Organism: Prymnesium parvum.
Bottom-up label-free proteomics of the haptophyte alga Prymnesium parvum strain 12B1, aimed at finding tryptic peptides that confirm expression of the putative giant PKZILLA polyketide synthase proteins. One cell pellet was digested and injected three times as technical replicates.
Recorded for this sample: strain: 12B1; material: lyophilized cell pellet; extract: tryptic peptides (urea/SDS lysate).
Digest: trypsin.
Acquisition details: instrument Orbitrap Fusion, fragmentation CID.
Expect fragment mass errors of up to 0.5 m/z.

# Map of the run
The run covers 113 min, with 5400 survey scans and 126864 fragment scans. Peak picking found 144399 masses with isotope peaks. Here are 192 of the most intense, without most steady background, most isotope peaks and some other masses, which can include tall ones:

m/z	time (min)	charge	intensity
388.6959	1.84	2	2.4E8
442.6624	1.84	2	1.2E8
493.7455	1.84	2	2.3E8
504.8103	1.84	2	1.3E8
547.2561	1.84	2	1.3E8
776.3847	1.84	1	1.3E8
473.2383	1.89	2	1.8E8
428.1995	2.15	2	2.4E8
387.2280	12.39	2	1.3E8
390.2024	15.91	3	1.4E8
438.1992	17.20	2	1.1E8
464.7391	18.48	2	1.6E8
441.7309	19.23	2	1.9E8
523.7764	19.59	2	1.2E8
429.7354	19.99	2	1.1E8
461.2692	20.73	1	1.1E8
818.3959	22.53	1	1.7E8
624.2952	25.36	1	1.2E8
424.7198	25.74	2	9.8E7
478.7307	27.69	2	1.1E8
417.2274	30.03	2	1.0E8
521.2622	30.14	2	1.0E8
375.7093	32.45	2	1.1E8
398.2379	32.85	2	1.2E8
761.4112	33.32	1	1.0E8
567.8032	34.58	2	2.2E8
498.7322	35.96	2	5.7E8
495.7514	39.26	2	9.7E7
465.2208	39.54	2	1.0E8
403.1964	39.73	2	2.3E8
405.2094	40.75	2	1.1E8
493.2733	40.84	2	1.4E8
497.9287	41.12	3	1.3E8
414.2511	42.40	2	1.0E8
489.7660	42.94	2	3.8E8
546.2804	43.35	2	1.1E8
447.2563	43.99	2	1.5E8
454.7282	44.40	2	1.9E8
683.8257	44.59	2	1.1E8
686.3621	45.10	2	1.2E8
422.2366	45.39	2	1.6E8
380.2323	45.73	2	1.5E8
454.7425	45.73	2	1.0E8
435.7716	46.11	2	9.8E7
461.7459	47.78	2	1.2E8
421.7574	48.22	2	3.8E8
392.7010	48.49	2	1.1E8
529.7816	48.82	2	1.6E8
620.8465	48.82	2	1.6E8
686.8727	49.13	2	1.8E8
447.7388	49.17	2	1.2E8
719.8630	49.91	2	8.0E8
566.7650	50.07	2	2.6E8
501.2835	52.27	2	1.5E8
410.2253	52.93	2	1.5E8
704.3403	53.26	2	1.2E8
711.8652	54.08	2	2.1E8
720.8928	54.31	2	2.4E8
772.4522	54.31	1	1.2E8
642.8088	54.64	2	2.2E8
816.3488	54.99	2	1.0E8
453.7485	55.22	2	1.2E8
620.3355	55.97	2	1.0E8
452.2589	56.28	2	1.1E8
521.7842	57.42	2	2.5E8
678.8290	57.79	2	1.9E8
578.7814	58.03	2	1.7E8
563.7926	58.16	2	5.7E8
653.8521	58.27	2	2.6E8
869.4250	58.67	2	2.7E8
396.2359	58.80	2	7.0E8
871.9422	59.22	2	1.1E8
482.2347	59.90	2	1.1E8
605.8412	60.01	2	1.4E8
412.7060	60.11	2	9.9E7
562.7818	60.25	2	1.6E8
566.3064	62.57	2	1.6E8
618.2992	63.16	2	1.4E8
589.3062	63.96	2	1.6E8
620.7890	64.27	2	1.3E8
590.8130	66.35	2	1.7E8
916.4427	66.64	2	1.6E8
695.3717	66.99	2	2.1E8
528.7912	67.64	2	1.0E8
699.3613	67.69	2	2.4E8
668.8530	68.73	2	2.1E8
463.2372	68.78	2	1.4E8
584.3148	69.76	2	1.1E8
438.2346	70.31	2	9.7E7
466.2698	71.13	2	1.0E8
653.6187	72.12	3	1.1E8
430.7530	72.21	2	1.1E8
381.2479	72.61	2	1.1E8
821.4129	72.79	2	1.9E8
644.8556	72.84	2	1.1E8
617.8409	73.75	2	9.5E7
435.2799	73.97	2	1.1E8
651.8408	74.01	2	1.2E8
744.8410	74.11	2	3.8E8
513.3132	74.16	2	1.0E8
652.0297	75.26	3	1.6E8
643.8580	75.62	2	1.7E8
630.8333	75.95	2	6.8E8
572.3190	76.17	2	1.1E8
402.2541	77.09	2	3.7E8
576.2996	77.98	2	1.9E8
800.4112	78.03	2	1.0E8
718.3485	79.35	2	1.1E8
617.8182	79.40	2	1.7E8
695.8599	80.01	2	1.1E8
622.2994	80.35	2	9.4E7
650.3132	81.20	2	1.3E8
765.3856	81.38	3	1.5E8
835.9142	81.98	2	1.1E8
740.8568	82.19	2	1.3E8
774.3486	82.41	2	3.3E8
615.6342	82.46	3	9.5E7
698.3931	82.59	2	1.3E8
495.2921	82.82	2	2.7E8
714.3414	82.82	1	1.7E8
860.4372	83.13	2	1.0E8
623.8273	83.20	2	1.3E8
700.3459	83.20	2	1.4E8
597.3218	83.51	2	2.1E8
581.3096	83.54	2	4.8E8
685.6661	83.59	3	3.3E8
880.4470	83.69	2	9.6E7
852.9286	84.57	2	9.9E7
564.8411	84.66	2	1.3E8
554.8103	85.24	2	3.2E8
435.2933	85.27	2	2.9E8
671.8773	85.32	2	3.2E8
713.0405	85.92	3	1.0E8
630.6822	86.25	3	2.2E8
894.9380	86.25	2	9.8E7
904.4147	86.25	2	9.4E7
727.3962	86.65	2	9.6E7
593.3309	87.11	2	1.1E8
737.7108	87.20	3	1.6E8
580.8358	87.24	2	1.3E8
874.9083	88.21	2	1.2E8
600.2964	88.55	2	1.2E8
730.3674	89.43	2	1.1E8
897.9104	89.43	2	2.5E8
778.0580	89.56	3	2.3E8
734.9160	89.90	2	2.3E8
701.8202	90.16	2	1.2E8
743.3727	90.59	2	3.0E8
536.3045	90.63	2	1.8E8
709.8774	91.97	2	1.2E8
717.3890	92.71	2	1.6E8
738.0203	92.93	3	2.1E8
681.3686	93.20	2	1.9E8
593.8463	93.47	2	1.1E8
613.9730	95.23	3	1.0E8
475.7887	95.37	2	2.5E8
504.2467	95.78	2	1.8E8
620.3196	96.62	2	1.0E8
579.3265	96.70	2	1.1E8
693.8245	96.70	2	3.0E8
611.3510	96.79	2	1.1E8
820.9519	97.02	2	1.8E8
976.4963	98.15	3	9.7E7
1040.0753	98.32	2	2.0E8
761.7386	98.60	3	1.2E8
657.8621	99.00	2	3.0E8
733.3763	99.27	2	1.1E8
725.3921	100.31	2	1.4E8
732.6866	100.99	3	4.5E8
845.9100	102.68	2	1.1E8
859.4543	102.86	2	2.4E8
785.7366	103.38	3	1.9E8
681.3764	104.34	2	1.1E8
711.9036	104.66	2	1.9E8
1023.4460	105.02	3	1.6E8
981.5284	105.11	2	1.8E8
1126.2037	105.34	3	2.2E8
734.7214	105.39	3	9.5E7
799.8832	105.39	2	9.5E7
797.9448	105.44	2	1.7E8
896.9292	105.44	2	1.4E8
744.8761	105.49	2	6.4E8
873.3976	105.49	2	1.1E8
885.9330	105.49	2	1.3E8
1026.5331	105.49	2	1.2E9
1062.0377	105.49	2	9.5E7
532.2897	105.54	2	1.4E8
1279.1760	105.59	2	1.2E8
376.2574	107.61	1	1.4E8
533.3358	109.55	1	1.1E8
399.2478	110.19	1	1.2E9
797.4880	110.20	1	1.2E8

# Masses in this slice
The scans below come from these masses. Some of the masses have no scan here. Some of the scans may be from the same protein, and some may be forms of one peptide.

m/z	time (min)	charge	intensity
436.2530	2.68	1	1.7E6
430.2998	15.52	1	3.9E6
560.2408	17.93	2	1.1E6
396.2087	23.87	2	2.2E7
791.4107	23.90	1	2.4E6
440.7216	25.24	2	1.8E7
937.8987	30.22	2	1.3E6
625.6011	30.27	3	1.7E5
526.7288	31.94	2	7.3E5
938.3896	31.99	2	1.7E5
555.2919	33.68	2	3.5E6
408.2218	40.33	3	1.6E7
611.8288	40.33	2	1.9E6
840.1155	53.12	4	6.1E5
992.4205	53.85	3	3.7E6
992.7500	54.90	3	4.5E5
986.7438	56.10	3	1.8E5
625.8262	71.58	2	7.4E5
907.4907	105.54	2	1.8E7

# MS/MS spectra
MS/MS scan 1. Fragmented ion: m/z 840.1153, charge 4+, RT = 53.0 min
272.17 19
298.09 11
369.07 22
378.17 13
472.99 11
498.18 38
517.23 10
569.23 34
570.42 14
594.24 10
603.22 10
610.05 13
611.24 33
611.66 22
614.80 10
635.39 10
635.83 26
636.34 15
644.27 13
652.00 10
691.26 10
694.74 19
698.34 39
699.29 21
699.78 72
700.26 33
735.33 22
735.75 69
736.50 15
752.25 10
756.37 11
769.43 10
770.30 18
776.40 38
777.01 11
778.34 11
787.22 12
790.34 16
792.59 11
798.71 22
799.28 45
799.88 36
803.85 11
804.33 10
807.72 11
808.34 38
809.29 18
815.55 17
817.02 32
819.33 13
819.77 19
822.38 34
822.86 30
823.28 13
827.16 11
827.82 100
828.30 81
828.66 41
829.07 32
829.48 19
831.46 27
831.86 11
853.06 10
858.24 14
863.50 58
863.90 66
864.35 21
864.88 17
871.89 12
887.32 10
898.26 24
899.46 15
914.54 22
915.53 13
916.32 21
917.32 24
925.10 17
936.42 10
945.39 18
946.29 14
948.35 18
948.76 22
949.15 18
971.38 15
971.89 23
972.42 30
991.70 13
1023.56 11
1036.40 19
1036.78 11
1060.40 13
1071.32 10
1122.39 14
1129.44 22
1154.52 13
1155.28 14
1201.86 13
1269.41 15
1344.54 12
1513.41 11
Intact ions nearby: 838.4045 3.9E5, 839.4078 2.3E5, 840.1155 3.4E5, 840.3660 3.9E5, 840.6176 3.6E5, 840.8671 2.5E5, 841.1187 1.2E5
Interpreted peaks: 272.17 -> y2, 298.09 -> b3-H2O, 498.18 -> b5-H2O, 569.23 -> b6-H2O, 570.42 -> b6-H2O isotope, 644.27 -> b13 2+, 698.34 -> b7-H2O, 699.29 -> b7-H2O isotope, 699.78 -> y13 2+, 787.22 -> b8, 799.28 -> y15 2+, 817.02 -> b16 2+, 827.82 -> y16 2+, 863.90 -> y17 2+, 898.26 -> b9-H2O, 899.46 -> b9-H2O isotope, 916.32 -> b9, 945.39 -> b19 2+ or a10, 1154.52 -> b12-H2O
Suggested sequence: EADAEAEAEGKADDETAGQAENATGNGEPKEPR, probability 90%

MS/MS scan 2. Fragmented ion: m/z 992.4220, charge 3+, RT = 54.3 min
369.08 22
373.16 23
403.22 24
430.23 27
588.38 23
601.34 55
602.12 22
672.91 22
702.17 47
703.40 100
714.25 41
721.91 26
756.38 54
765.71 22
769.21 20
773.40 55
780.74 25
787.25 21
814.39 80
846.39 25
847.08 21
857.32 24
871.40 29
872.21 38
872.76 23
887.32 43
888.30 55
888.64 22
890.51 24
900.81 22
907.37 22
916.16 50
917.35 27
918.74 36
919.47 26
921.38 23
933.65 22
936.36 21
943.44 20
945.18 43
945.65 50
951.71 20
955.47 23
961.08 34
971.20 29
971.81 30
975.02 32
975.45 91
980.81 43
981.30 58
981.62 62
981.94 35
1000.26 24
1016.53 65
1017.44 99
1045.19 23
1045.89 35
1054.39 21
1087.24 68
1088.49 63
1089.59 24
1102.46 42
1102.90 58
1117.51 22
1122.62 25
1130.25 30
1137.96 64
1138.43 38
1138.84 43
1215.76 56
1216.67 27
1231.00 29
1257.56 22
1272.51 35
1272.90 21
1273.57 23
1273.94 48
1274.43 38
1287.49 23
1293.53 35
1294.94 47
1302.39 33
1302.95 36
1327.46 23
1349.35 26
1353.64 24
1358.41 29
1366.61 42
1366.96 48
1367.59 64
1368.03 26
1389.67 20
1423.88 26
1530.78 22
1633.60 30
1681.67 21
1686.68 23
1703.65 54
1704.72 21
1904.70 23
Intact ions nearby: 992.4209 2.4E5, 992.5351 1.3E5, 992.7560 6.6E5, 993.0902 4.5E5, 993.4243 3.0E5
Interpreted peaks: 369.08 -> b4-H2O, 373.16 -> y3, 430.23 -> y4, 601.34 -> y6, 702.17 -> y7, 769.21 -> b8-H2O, 773.40 -> y8, 787.25 -> b8 or y16 2+, 887.32 -> y9, 916.16 -> b9, 917.35 -> b9 isotope, 945.18 -> b19 2+, 955.47 -> b10-H2O, 980.81 -> b20 2+, 1016.53 -> y10, 1045.19 -> b21 2+, 1087.24 -> y11, 1130.25 -> y23 2+, 1137.96 -> b23 2+, 1215.76 -> y12, 1231.00 -> y25 2+, 1272.51 -> y13, 1273.94 -> b26 2+, 1287.49 -> b13, 1294.94 -> y26 2+, 1302.39 -> b27 2+, 1366.96 -> b28 2+, 1423.88 -> y29 2+, 1703.65 -> b17, 1704.72 -> b17 isotope
Suggested sequence: EADAEAEAEGKADDETAGQAENATGNGEPK, probability 99%

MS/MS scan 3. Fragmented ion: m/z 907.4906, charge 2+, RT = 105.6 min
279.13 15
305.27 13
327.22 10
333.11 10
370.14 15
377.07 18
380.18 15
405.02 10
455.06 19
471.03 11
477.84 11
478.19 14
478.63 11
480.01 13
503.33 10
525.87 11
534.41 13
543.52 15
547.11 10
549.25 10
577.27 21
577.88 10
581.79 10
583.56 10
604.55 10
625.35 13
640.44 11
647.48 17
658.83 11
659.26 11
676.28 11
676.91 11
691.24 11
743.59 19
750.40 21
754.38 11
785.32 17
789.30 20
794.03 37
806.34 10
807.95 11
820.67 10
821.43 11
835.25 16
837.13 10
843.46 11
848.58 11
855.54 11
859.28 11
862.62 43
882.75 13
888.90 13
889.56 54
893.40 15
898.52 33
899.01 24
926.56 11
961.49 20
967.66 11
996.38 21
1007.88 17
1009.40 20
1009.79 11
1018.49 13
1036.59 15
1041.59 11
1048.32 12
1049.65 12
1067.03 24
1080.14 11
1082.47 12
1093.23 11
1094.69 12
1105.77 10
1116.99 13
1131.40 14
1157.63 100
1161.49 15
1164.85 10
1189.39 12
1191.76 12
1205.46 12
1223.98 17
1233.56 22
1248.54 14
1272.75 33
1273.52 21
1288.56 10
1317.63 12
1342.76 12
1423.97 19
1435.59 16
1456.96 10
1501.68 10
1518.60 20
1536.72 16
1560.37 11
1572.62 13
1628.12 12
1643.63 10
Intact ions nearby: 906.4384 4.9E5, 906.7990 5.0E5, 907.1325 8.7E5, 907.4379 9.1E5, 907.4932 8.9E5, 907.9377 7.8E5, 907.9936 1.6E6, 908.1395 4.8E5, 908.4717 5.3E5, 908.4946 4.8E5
Interpreted peaks: 640.44 -> b7-NH3 or y5-H2O, 754.38 -> b8, 862.62 -> y7, 898.52 -> precursor-H2O 2+, 961.49 -> y8, 1009.40 -> b11, 1157.63 -> y10, 1342.76 -> b13, 1536.72 -> b15-H2O
Suggested sequence: GLATSLNPVVGFWDPLK, probability 99%

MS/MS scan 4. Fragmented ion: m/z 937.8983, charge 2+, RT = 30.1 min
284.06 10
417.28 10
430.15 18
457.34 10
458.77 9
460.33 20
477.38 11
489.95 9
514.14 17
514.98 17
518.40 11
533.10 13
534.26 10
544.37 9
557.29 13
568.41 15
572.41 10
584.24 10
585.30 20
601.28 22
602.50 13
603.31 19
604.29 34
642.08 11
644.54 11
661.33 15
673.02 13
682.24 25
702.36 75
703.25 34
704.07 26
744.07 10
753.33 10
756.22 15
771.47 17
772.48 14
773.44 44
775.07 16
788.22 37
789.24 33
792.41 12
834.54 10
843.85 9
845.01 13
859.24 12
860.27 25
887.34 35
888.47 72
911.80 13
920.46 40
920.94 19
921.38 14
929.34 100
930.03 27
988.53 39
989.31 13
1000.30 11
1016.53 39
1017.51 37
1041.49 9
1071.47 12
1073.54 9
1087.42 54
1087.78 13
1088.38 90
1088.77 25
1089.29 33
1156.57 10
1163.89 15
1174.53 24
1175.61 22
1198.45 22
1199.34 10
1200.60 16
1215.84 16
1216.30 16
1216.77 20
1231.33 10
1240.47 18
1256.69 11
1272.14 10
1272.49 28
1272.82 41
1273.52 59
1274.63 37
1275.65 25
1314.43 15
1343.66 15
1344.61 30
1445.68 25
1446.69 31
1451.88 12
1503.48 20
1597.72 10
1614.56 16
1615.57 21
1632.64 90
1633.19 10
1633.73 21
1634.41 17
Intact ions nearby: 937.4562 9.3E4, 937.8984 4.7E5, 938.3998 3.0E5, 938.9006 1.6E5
Relative to scan 2, this peptide measures about 1100.46 Da lighter. Recurring here: that scan's y4, y6, y7, y8, y9, y10, y11 and y13. Shifted by that mass: scan 2's b17 to 603.31 (b6 here).
Interpreted peaks: 284.06 -> b3-H2O, 430.15 -> y4, 514.14 -> b5-H2O, 544.37 -> y5, 584.24 -> y6-NH3, 585.30 -> b6-H2O, 601.28 -> y6, 603.31 -> b6, 702.36 -> y7, 703.25 -> y7 isotope, 773.44 -> y8, 788.22 -> b8, 845.01 -> y17 2+, 859.24 -> b9, 887.34 -> y9, 929.34 -> precursor-H2O 2+, 988.53 -> b10, 1016.53 -> y10, 1087.42 -> y11, 1272.82 -> y13, 1343.66 -> y14, 1445.68 -> b15, 1614.56 -> b17-NH3
Suggested sequence: ADDETAGQAENATGNGEPK, probability 99%

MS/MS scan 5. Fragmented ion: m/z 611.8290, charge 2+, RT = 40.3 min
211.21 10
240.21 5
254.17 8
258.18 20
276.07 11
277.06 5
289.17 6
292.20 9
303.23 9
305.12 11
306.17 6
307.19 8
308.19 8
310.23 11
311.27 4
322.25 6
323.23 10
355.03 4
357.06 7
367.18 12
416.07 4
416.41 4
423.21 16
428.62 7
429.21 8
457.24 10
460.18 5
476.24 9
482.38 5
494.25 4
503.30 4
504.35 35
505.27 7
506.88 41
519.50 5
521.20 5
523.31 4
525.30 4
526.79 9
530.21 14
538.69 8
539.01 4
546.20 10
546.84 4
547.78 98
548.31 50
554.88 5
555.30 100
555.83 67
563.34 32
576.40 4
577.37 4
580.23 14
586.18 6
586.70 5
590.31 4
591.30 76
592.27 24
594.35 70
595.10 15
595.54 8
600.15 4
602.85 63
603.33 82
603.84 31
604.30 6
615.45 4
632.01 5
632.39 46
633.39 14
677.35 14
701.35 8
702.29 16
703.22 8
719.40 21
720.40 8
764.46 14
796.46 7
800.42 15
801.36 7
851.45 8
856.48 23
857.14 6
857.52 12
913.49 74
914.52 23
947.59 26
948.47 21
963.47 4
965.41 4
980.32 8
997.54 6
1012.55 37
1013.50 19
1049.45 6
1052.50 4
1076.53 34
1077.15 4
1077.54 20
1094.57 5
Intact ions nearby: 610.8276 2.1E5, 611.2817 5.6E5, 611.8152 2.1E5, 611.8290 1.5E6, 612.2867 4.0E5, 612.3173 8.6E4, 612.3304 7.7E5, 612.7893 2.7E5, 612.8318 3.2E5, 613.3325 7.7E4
Interpreted peaks: 211.21 -> b2, 258.18 -> y2-H2O, 276.07 -> y2, 292.20 -> b3-H2O, 310.23 -> b3, 367.18 -> b4, 423.21 -> y3, 457.24 -> y8 2+, 476.24 -> y4-H2O, 494.25 -> y4, 504.35 -> b5, 505.27 -> b5 isotope, 506.88 -> y9 2+, 555.30 -> y10 2+, 591.30 -> y5, 592.27 -> y5 isotope, 603.33 -> precursor-H2O 2+, 615.45 -> b6-NH3, 632.39 -> b6, 633.39 -> b6 isotope, 719.40 -> y6, 720.40 -> y6 isotope, 800.42 -> b8, 801.36 -> b8 isotope, 856.48 -> y7, 913.49 -> y8, 914.52 -> y8 isotope, 947.59 -> b9, 1012.55 -> y9, 1013.50 -> y9 isotope, 1076.53 -> b10
Suggested sequence: LPVGHQPAFEK, probability 99%

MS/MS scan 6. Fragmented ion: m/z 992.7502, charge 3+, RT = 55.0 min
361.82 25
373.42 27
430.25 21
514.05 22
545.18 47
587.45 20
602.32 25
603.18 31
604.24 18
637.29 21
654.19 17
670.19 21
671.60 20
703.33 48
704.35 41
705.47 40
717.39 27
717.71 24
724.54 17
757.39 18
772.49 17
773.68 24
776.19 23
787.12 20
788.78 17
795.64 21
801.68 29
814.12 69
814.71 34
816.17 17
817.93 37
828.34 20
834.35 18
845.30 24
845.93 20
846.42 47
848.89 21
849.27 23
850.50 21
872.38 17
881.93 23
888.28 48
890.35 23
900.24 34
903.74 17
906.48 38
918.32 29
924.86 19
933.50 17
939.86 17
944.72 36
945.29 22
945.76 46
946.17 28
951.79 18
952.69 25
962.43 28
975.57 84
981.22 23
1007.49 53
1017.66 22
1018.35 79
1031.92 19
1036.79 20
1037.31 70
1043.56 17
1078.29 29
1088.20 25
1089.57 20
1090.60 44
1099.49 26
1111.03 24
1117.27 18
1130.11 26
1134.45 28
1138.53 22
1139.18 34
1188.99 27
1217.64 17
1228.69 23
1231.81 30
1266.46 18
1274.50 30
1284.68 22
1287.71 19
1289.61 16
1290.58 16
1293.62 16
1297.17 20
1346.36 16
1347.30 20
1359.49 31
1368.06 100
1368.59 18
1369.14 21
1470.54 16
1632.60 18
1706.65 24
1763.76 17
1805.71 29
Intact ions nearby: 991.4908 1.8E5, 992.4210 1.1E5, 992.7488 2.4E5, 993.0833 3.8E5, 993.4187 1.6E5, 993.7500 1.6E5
Interpreted peaks: 430.25 -> y4, 545.18 -> y5, 602.32 -> y6, 637.29 -> y13 2+, 703.33 -> y7, 757.39 -> b15-H2O 2+ or y8-NH3, 787.12 -> b8, 845.30 -> y17 2+, 888.28 -> y9, 944.72 -> b19 2+, 1274.50 -> b26 2+, 1293.62 -> b27-H2O 2+, 1632.60 -> b16
Suggested sequence: EADAEAEAEGKADDETAGQAENATGN[+0.9840]GEPK, probability 80%; alternatively none of these, probability 20%

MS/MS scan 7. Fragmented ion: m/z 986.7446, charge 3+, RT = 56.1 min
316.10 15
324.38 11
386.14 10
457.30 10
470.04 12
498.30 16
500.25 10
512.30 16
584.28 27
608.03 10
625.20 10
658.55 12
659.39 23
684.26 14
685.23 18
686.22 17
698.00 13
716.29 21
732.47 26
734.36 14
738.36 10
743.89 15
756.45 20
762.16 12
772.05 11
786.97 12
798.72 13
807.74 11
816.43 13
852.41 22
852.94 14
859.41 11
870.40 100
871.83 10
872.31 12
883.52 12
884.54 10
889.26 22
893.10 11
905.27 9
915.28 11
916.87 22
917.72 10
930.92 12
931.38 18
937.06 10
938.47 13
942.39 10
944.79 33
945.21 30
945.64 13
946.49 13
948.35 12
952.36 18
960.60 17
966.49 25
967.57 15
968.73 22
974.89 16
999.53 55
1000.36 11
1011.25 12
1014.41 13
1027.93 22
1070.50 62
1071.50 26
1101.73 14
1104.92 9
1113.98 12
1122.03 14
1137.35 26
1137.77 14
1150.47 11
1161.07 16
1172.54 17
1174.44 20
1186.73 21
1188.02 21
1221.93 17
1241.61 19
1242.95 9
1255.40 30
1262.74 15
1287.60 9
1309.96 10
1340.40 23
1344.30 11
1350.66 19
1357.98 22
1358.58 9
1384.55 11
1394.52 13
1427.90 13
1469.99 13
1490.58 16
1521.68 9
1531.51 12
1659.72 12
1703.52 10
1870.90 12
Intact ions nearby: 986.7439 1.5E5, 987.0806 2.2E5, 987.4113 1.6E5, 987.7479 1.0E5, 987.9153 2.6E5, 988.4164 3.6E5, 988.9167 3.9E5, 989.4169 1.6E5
Relative to scan 2, the neutral mass is about 17.03 Da lighter. Shared peaks include scan 2's b13, b19 2+ and b23 2+. Moved by the same mass, divided by the ion's charge: scan 2's b28 2+ to 1357.98, y6 to 584.28, y7 to 685.23, y8 to 756.45, y9 to 870.40.
Interpreted peaks: 316.10 -> b3, 500.25 -> y10 2+, 584.28 -> y6, 685.23 -> y7, 716.29 -> b7, 738.36 -> y8-H2O, 756.45 -> y8, 852.41 -> b17 2+ or y9-H2O, 870.40 -> y9, 871.83 -> b18-H2O 2+, 944.79 -> b19 2+, 999.53 -> y10, 1000.36 -> y10 isotope, 1070.50 -> y11, 1071.50 -> y11 isotope, 1122.03 -> y23 2+, 1137.77 -> b23 2+, 1172.54 -> b12, 1186.73 -> y24 2+, 1188.02 -> b24 2+, 1255.40 -> y13, 1287.60 -> b13, 1357.98 -> b28 2+, 1384.55 -> b14-H2O
Suggested sequence: EADAEAEAEGKADDETAGQAENATGN[-17.0265]GEPK, probability 70%; alternatively none of these, probability 30%

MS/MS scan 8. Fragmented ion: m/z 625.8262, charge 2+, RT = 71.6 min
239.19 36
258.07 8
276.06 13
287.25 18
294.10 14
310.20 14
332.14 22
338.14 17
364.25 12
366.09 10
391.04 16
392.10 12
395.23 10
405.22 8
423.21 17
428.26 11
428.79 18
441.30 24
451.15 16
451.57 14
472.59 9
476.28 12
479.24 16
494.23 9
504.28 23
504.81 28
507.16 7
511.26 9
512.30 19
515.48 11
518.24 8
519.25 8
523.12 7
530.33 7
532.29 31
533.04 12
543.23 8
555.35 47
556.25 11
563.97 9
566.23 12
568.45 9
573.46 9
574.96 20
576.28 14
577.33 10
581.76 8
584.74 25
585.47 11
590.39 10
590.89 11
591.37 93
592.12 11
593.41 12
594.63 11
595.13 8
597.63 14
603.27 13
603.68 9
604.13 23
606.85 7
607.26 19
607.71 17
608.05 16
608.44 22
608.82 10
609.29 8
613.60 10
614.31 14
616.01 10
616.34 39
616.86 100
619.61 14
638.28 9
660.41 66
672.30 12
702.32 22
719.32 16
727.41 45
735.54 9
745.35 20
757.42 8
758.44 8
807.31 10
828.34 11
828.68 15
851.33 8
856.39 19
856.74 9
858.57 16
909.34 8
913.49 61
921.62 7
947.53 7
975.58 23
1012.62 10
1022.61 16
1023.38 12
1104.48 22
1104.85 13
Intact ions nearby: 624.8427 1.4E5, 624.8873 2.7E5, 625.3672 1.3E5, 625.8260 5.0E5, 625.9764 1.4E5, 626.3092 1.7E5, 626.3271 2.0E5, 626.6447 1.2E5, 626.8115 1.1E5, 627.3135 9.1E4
Against scan 5, this peptide measures about 27.99 Da heavier. The peaks in common include scan 5's y3, y4, y5, y6, y7, y8, y9 and y10 2+. Moved by the same mass: scan 5's b2 to 239.19, b4 to 395.23, b5 to 532.29, b6 to 660.41, b9 to 975.58.
Interpreted peaks: 239.19 -> b2, 276.06 -> y2, 310.20 -> a3, 395.23 -> b4, 405.22 -> y3-H2O, 423.21 -> y3, 428.79 -> y7 2+, 476.28 -> y4-H2O, 494.23 -> y4, 532.29 -> b5, 555.35 -> y10 2+, 591.37 -> y5, 616.86 -> precursor-H2O 2+, 660.41 -> b6, 719.32 -> y6, 757.42 -> b7, 856.39 -> y7, 913.49 -> y8, 947.53 -> a9, 975.58 -> b9, 1012.62 -> y9
Suggested sequence: [+27.9949]-LPVGHQPAFEK, probability 90%

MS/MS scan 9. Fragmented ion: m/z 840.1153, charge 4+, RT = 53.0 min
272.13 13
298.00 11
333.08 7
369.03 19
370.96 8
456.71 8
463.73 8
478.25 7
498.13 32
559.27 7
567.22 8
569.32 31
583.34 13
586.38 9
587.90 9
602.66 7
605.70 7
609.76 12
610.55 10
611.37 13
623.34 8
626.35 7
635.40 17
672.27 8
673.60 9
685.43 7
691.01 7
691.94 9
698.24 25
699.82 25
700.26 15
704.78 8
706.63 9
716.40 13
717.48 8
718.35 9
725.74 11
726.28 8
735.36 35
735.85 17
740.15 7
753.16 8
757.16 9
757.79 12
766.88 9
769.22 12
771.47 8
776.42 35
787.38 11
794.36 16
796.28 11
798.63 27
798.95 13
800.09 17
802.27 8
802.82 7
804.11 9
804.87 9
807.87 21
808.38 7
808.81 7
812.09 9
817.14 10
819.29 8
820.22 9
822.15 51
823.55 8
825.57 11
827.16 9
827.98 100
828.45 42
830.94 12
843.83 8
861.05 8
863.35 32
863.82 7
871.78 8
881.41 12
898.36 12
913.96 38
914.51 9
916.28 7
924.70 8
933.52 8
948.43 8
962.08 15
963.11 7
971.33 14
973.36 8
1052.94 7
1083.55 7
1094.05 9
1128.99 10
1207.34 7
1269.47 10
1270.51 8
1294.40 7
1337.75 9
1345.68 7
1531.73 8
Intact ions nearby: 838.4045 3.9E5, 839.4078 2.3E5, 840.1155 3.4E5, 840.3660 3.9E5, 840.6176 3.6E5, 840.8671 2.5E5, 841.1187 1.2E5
Same precursor as scan 1 and at about the same time. Recurring here: that scan's b8, b9, b16 2+, y2, y13 2+ and y16 2+.
Interpreted peaks: 272.13 -> y2, 298.00 -> b3-H2O, 463.73 -> y8 2+, 498.13 -> b5-H2O, 559.27 -> a6, 569.32 -> b6-H2O, 609.76 -> y18 3+, 626.35 -> y5, 635.40 -> y12 2+ or b13-H2O 2+, 698.24 -> b7-H2O, 699.82 -> y13 2+, 716.40 -> b7, 735.36 -> y14 2+, 753.16 -> y22 3+, 769.22 -> b8-H2O, 787.38 -> b8, 794.36 -> y7-H2O, 807.87 -> b16-H2O 2+, 817.14 -> b16 2+, 827.98 -> y16 2+, 863.35 -> y17 2+, 898.36 -> b9-H2O, 913.96 -> y18 2+, 916.28 -> b9, 924.70 -> y27 3+, 973.36 -> b10, 1083.55 -> b11-H2O, 1269.47 -> y12 or b13-H2O, 1531.73 -> b15
Suggested sequence: EADAEAEAEGKADDETAGQAENATGNGEPKEPR, probability 99%

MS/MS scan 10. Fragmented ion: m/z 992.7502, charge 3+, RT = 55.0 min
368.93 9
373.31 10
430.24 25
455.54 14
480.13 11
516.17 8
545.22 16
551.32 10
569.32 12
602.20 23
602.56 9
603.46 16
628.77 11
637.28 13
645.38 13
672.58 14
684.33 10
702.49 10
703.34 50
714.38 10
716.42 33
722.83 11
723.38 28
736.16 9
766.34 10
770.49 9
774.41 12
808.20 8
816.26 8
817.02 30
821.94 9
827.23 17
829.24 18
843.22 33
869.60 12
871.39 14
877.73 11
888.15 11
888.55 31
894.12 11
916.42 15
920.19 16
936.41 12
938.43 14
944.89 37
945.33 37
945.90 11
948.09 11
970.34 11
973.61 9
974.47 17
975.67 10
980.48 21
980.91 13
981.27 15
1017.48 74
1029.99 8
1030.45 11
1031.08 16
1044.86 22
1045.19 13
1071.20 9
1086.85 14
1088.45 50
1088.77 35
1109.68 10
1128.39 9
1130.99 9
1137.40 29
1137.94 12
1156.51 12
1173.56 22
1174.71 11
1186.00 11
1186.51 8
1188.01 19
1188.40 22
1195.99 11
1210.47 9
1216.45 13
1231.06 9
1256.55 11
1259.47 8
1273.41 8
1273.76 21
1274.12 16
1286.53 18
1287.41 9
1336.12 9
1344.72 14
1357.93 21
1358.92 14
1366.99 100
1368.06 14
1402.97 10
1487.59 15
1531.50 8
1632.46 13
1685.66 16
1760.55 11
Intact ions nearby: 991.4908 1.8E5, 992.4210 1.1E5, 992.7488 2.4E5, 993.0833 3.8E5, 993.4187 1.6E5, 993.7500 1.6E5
Compared with scan 2, the neutral mass is about 0.98 Da heavier. Shared peaks include scan 2's b19 2+, b20 2+, b21 2+, b26 2+, b28 2+, y3, y4 and y25 2+.
Interpreted peaks: 373.31 -> y3, 430.24 -> y4, 516.17 -> b5, 545.22 -> y5, 551.32 -> b11 2+, 569.32 -> b6-H2O, 602.20 -> y6, 703.34 -> y7, 716.42 -> b7, 723.38 -> y15 2+, 766.34 -> b15 2+, 774.41 -> y8, 817.02 -> b16 2+, 871.39 -> y9-NH3, 888.55 -> y9, 916.42 -> b9, 938.43 -> y19 2+, 944.89 -> b19 2+, 980.48 -> b20 2+, 1017.48 -> y10, 1031.08 -> y21 2+, 1044.86 -> b21 2+, 1088.45 -> y11, 1130.99 -> y23 2+, 1137.40 -> b23 2+, 1188.40 -> b24 2+, 1216.45 -> y12 or b25 2+, 1231.06 -> y25 2+, 1256.55 -> y13-NH3, 1273.41 -> y13, 1274.12 -> b26 2+, 1344.72 -> y14, 1366.99 -> b28 2+, 1531.50 -> b15
Suggested sequence: EADAEAEAEGKADDETAGQAENATGN[+0.9840]GEPK, probability 95%

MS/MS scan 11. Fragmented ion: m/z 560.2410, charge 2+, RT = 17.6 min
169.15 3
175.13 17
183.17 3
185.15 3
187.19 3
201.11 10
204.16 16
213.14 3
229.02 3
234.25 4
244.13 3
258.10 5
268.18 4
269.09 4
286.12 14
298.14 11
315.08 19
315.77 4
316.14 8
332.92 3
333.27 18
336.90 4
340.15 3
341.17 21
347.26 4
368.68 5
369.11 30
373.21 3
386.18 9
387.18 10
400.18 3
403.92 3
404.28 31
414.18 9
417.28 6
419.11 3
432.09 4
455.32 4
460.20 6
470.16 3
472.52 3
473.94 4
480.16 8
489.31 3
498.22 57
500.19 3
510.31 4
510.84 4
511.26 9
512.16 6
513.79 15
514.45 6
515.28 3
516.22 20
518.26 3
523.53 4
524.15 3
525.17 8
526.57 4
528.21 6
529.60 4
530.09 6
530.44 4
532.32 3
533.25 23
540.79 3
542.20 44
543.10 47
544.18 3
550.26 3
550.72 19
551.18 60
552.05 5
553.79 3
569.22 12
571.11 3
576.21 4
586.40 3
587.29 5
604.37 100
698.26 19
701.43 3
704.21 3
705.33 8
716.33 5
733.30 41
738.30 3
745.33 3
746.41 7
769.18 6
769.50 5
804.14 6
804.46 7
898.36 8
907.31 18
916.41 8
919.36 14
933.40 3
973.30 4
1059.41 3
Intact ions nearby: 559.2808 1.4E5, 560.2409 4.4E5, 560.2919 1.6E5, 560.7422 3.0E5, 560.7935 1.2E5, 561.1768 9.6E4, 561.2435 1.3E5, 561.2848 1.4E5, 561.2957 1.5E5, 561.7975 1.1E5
Interpreted peaks: 183.17 -> b2-H2O, 201.11 -> b2, 204.16 -> y2, 298.14 -> b3-H2O, 333.27 -> y3, 369.11 -> b4-H2O, 386.18 -> y4-H2O, 387.18 -> b4, 404.28 -> y4, 498.22 -> b5-H2O, 516.22 -> b5, 533.25 -> y5, 551.18 -> precursor-H2O 2+, 569.22 -> b6-H2O, 586.40 -> y6-H2O, 604.37 -> y6, 698.26 -> b7-H2O, 733.30 -> y7, 804.46 -> y8, 898.36 -> b9-H2O, 916.41 -> b9, 919.36 -> y9
Suggested sequence: EADAEAEAEGK, probability 99%

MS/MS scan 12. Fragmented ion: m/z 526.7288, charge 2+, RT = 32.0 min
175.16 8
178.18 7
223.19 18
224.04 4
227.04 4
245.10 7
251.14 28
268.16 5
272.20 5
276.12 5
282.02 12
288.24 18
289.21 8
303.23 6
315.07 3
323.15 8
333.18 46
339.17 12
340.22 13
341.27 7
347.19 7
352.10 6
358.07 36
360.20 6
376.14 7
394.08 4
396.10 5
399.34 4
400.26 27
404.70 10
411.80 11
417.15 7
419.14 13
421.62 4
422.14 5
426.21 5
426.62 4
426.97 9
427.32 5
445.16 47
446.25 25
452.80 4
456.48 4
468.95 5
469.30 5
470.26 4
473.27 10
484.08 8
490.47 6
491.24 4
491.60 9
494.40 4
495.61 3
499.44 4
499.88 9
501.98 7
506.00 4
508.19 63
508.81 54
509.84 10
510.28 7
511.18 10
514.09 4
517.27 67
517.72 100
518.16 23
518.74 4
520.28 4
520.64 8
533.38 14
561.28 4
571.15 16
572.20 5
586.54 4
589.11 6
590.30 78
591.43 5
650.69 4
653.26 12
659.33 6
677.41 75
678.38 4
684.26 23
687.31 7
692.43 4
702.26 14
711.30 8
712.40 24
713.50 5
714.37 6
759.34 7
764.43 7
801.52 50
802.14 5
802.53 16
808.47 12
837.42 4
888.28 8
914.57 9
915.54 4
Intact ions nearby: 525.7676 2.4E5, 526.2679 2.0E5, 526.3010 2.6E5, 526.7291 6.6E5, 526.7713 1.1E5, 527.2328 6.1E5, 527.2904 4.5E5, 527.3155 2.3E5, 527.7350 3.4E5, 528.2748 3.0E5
Interpreted peaks: 227.04 -> b2-H2O, 245.10 -> b2, 276.12 -> y2, 333.18 -> y3, 339.17 -> y7 2+, 358.07 -> b3-H2O, 376.14 -> b3, 404.70 -> y8 2+, 445.16 -> b4-H2O, 446.25 -> y4, 517.72 -> precursor-H2O 2+, 520.28 -> b5, 533.38 -> y5, 589.11 -> b6-H2O, 590.30 -> y6, 591.43 -> y6 isotope, 659.33 -> y7-H2O, 677.41 -> y7, 678.38 -> y7 isotope, 702.26 -> b7-H2O, 759.34 -> b8-H2O, 808.47 -> y8, 888.28 -> b9-H2O
Suggested sequence: EDMSGSLGEK, probability 99%

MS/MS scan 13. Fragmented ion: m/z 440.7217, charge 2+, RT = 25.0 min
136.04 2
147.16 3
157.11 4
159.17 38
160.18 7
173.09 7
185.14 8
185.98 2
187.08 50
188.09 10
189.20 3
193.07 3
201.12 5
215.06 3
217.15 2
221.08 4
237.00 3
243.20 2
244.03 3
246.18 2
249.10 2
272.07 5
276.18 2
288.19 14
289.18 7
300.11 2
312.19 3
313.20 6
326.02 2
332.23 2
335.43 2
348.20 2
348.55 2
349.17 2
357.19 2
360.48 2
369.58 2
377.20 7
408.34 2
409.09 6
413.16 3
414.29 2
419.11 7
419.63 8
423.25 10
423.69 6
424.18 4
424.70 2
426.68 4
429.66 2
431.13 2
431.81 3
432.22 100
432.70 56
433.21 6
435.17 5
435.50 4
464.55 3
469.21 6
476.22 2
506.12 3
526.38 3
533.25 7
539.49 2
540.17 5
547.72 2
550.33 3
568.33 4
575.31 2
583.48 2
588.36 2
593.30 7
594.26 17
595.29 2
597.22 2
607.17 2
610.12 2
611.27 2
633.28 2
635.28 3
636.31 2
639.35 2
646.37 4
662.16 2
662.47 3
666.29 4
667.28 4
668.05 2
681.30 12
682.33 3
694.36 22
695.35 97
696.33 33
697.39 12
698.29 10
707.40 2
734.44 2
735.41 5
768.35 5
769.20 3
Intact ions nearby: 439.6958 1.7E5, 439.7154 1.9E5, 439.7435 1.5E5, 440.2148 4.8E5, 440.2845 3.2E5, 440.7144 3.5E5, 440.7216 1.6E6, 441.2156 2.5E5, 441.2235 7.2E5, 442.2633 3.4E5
Interpreted peaks: 136.04 -> imm(Y), 147.16 -> y1, 159.17 -> a2, 187.08 -> b2, 244.03 -> y2, 313.20 -> y3-H2O, 432.22 -> y4, 432.70 -> precursor-NH3 2+, 550.33 -> b5, 694.36 -> y6
Suggested sequence: DAVYTSPK, probability 60%; alternatively none of these, probability 40%

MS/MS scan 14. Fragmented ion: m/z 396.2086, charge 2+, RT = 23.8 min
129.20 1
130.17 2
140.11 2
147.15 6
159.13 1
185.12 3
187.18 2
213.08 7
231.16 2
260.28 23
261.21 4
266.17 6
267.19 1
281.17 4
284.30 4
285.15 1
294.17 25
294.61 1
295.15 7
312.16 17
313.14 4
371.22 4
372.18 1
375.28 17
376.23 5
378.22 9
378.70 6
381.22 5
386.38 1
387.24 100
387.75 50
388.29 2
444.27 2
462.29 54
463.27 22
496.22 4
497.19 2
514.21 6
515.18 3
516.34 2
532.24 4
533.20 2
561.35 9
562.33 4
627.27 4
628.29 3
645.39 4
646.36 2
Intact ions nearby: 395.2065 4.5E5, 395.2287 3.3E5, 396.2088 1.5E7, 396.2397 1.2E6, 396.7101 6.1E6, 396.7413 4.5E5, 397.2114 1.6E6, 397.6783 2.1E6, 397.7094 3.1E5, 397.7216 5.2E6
Interpreted peaks: 130.17 -> y1-NH3, 147.15 -> y1, 213.08 -> b2-H2O, 260.28 -> y2, 281.17 -> y5 2+, 312.16 -> b3-H2O, 375.28 -> y3, 376.23 -> y3 isotope, 387.24 -> precursor-H2O 2+, 444.27 -> y4-H2O, 462.29 -> y4, 463.27 -> y4 isotope, 514.21 -> b5-H2O, 532.24 -> b5, 533.20 -> b5 isotope, 561.35 -> y5, 562.33 -> y5 isotope, 627.27 -> b6-H2O
Suggested sequence: ETVSDLK, probability 99%

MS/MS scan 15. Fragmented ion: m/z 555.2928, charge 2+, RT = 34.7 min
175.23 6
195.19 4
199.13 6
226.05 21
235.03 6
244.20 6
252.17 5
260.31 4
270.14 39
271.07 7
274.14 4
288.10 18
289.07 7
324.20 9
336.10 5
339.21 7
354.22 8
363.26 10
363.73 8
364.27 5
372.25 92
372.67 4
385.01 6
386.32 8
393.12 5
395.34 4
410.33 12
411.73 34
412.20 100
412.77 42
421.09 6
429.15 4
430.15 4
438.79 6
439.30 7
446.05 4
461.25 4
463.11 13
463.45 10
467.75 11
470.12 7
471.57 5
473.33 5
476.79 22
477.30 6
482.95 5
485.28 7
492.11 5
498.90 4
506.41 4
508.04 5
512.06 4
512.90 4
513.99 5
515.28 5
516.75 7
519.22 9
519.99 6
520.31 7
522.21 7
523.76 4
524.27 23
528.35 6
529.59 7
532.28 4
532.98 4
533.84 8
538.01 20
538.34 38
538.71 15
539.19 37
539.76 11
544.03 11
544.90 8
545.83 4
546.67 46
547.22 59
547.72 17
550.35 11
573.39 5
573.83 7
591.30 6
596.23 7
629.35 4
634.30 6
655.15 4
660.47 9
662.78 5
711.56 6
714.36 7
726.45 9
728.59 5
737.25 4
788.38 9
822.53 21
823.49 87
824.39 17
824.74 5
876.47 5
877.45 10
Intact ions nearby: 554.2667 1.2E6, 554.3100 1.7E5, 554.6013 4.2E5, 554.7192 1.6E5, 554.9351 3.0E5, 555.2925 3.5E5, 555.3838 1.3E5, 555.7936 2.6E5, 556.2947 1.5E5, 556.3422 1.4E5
Interpreted peaks: none
Suggested sequence: no peptide assigned

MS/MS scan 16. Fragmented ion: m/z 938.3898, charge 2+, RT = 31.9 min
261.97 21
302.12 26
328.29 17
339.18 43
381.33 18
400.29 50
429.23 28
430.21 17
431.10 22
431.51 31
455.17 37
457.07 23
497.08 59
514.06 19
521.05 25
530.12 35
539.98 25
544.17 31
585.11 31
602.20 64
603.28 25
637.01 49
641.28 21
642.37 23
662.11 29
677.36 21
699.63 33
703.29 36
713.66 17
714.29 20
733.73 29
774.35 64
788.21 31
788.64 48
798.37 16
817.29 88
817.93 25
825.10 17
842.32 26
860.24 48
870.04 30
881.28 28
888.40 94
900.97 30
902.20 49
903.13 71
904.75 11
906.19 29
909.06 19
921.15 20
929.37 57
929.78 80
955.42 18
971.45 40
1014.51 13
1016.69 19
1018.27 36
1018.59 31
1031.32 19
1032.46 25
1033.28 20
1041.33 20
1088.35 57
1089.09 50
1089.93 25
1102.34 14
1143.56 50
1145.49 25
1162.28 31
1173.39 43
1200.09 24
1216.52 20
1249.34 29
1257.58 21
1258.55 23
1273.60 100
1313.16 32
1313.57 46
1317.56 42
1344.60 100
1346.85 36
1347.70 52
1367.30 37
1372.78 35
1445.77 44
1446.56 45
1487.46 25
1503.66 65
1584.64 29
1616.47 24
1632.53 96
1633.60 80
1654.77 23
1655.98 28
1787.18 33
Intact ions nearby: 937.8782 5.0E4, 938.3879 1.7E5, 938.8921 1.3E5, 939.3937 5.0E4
Compared with scan 10, this peptide measures about 1100.46 Da lighter. The peaks in common include that scan's y6, y7, y8, y9, y11, y13 and y14. Moved by the same mass: scan 10's b15 to 431.10 (b4 here).
Interpreted peaks: 302.12 -> b3, 431.10 -> b4, 514.06 -> b5-H2O, 602.20 -> y6, 642.37 -> b7-H2O, 703.29 -> y7, 774.35 -> y8, 788.21 -> b8, 842.32 -> b9-NH3, 888.40 -> y9, 903.13 -> y18 2+, 929.78 -> precursor-H2O 2+, 1088.35 -> y11, 1102.34 -> b11, 1145.49 -> a12, 1173.39 -> b12, 1216.52 -> y12, 1257.58 -> b13-NH3, 1273.60 -> y13, 1313.57 -> b14-H2O, 1344.60 -> y14, 1445.77 -> y15, 1446.56 -> b15, 1503.66 -> b16, 1632.53 -> b17, 1633.60 -> b17 isotope
Suggested sequence: ADDETAGQAENATGN[+0.9840]GEPK, probability 95%

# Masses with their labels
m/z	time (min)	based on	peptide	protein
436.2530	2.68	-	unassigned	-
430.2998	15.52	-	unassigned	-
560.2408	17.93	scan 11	EADAEAEAEGK	CSD domain-containing protein (A0AB34K7L4)
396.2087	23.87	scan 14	ETVSDLK	Chloroplast light harvesting protein (A0AB34JH78)
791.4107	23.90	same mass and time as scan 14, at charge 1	ETVSDLK	Chloroplast light harvesting protein (A0AB34JH78)
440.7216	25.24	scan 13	DAVYTSPK (uncertain)	3-dehydroquinate dehydratase (A0AB34J953), if the peptide is right
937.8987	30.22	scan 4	ADDETAGQAENATGNGEPK	CSD domain-containing protein (A0AB34K7L4)
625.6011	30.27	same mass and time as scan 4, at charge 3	ADDETAGQAENATGNGEPK	CSD domain-containing protein (A0AB34K7L4)
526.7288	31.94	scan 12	EDMSGSLGEK	3-dehydroquinate dehydratase (A0AB34J953)
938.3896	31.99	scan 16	ADDETAGQAENATGN[+0.9840]GEPK	CSD domain-containing protein (A0AB34K7L4)
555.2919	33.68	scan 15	unassigned	-
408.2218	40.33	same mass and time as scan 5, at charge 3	LPVGHQPAFEK	CSD domain-containing protein (A0AB34K7L4)
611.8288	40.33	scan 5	LPVGHQPAFEK	CSD domain-containing protein (A0AB34K7L4)
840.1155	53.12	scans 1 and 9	EADAEAEAEGKADDETAGQAENATGNGEPKEPR	CSD domain-containing protein (A0AB34K7L4)
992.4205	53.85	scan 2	EADAEAEAEGKADDETAGQAENATGNGEPK	CSD domain-containing protein (A0AB34K7L4)
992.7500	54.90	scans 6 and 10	EADAEAEAEGKADDETAGQAENATGN[+0.9840]GEPK	CSD domain-containing protein (A0AB34K7L4)
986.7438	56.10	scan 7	EADAEAEAEGKADDETAGQAENATGN[-17.0265]GEPK (uncertain)	CSD domain-containing protein (A0AB34K7L4), if the peptide is right
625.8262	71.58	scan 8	[+27.9949]-LPVGHQPAFEK	CSD domain-containing protein (A0AB34K7L4)
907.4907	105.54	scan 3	GLATSLNPVVGFWDPLK	Chloroplast light harvesting protein (A0AB34JH78)

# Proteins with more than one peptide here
- Scans 1, 2, 4, 5, 8, 9, 10, 11 and 16: 5 peptides of CSD domain-containing protein (AB1Y20_000256, A0AB34K7L4). These scans cover residues 75-85 and 96-128 of its 185 residues. Scans 6 and 7 may belong here too.
- Scans 3 and 14: 2 peptides of Chloroplast light harvesting protein (AB1Y20_020906, A0AB34JH78). These scans cover residues 31-54 of its 254 residues.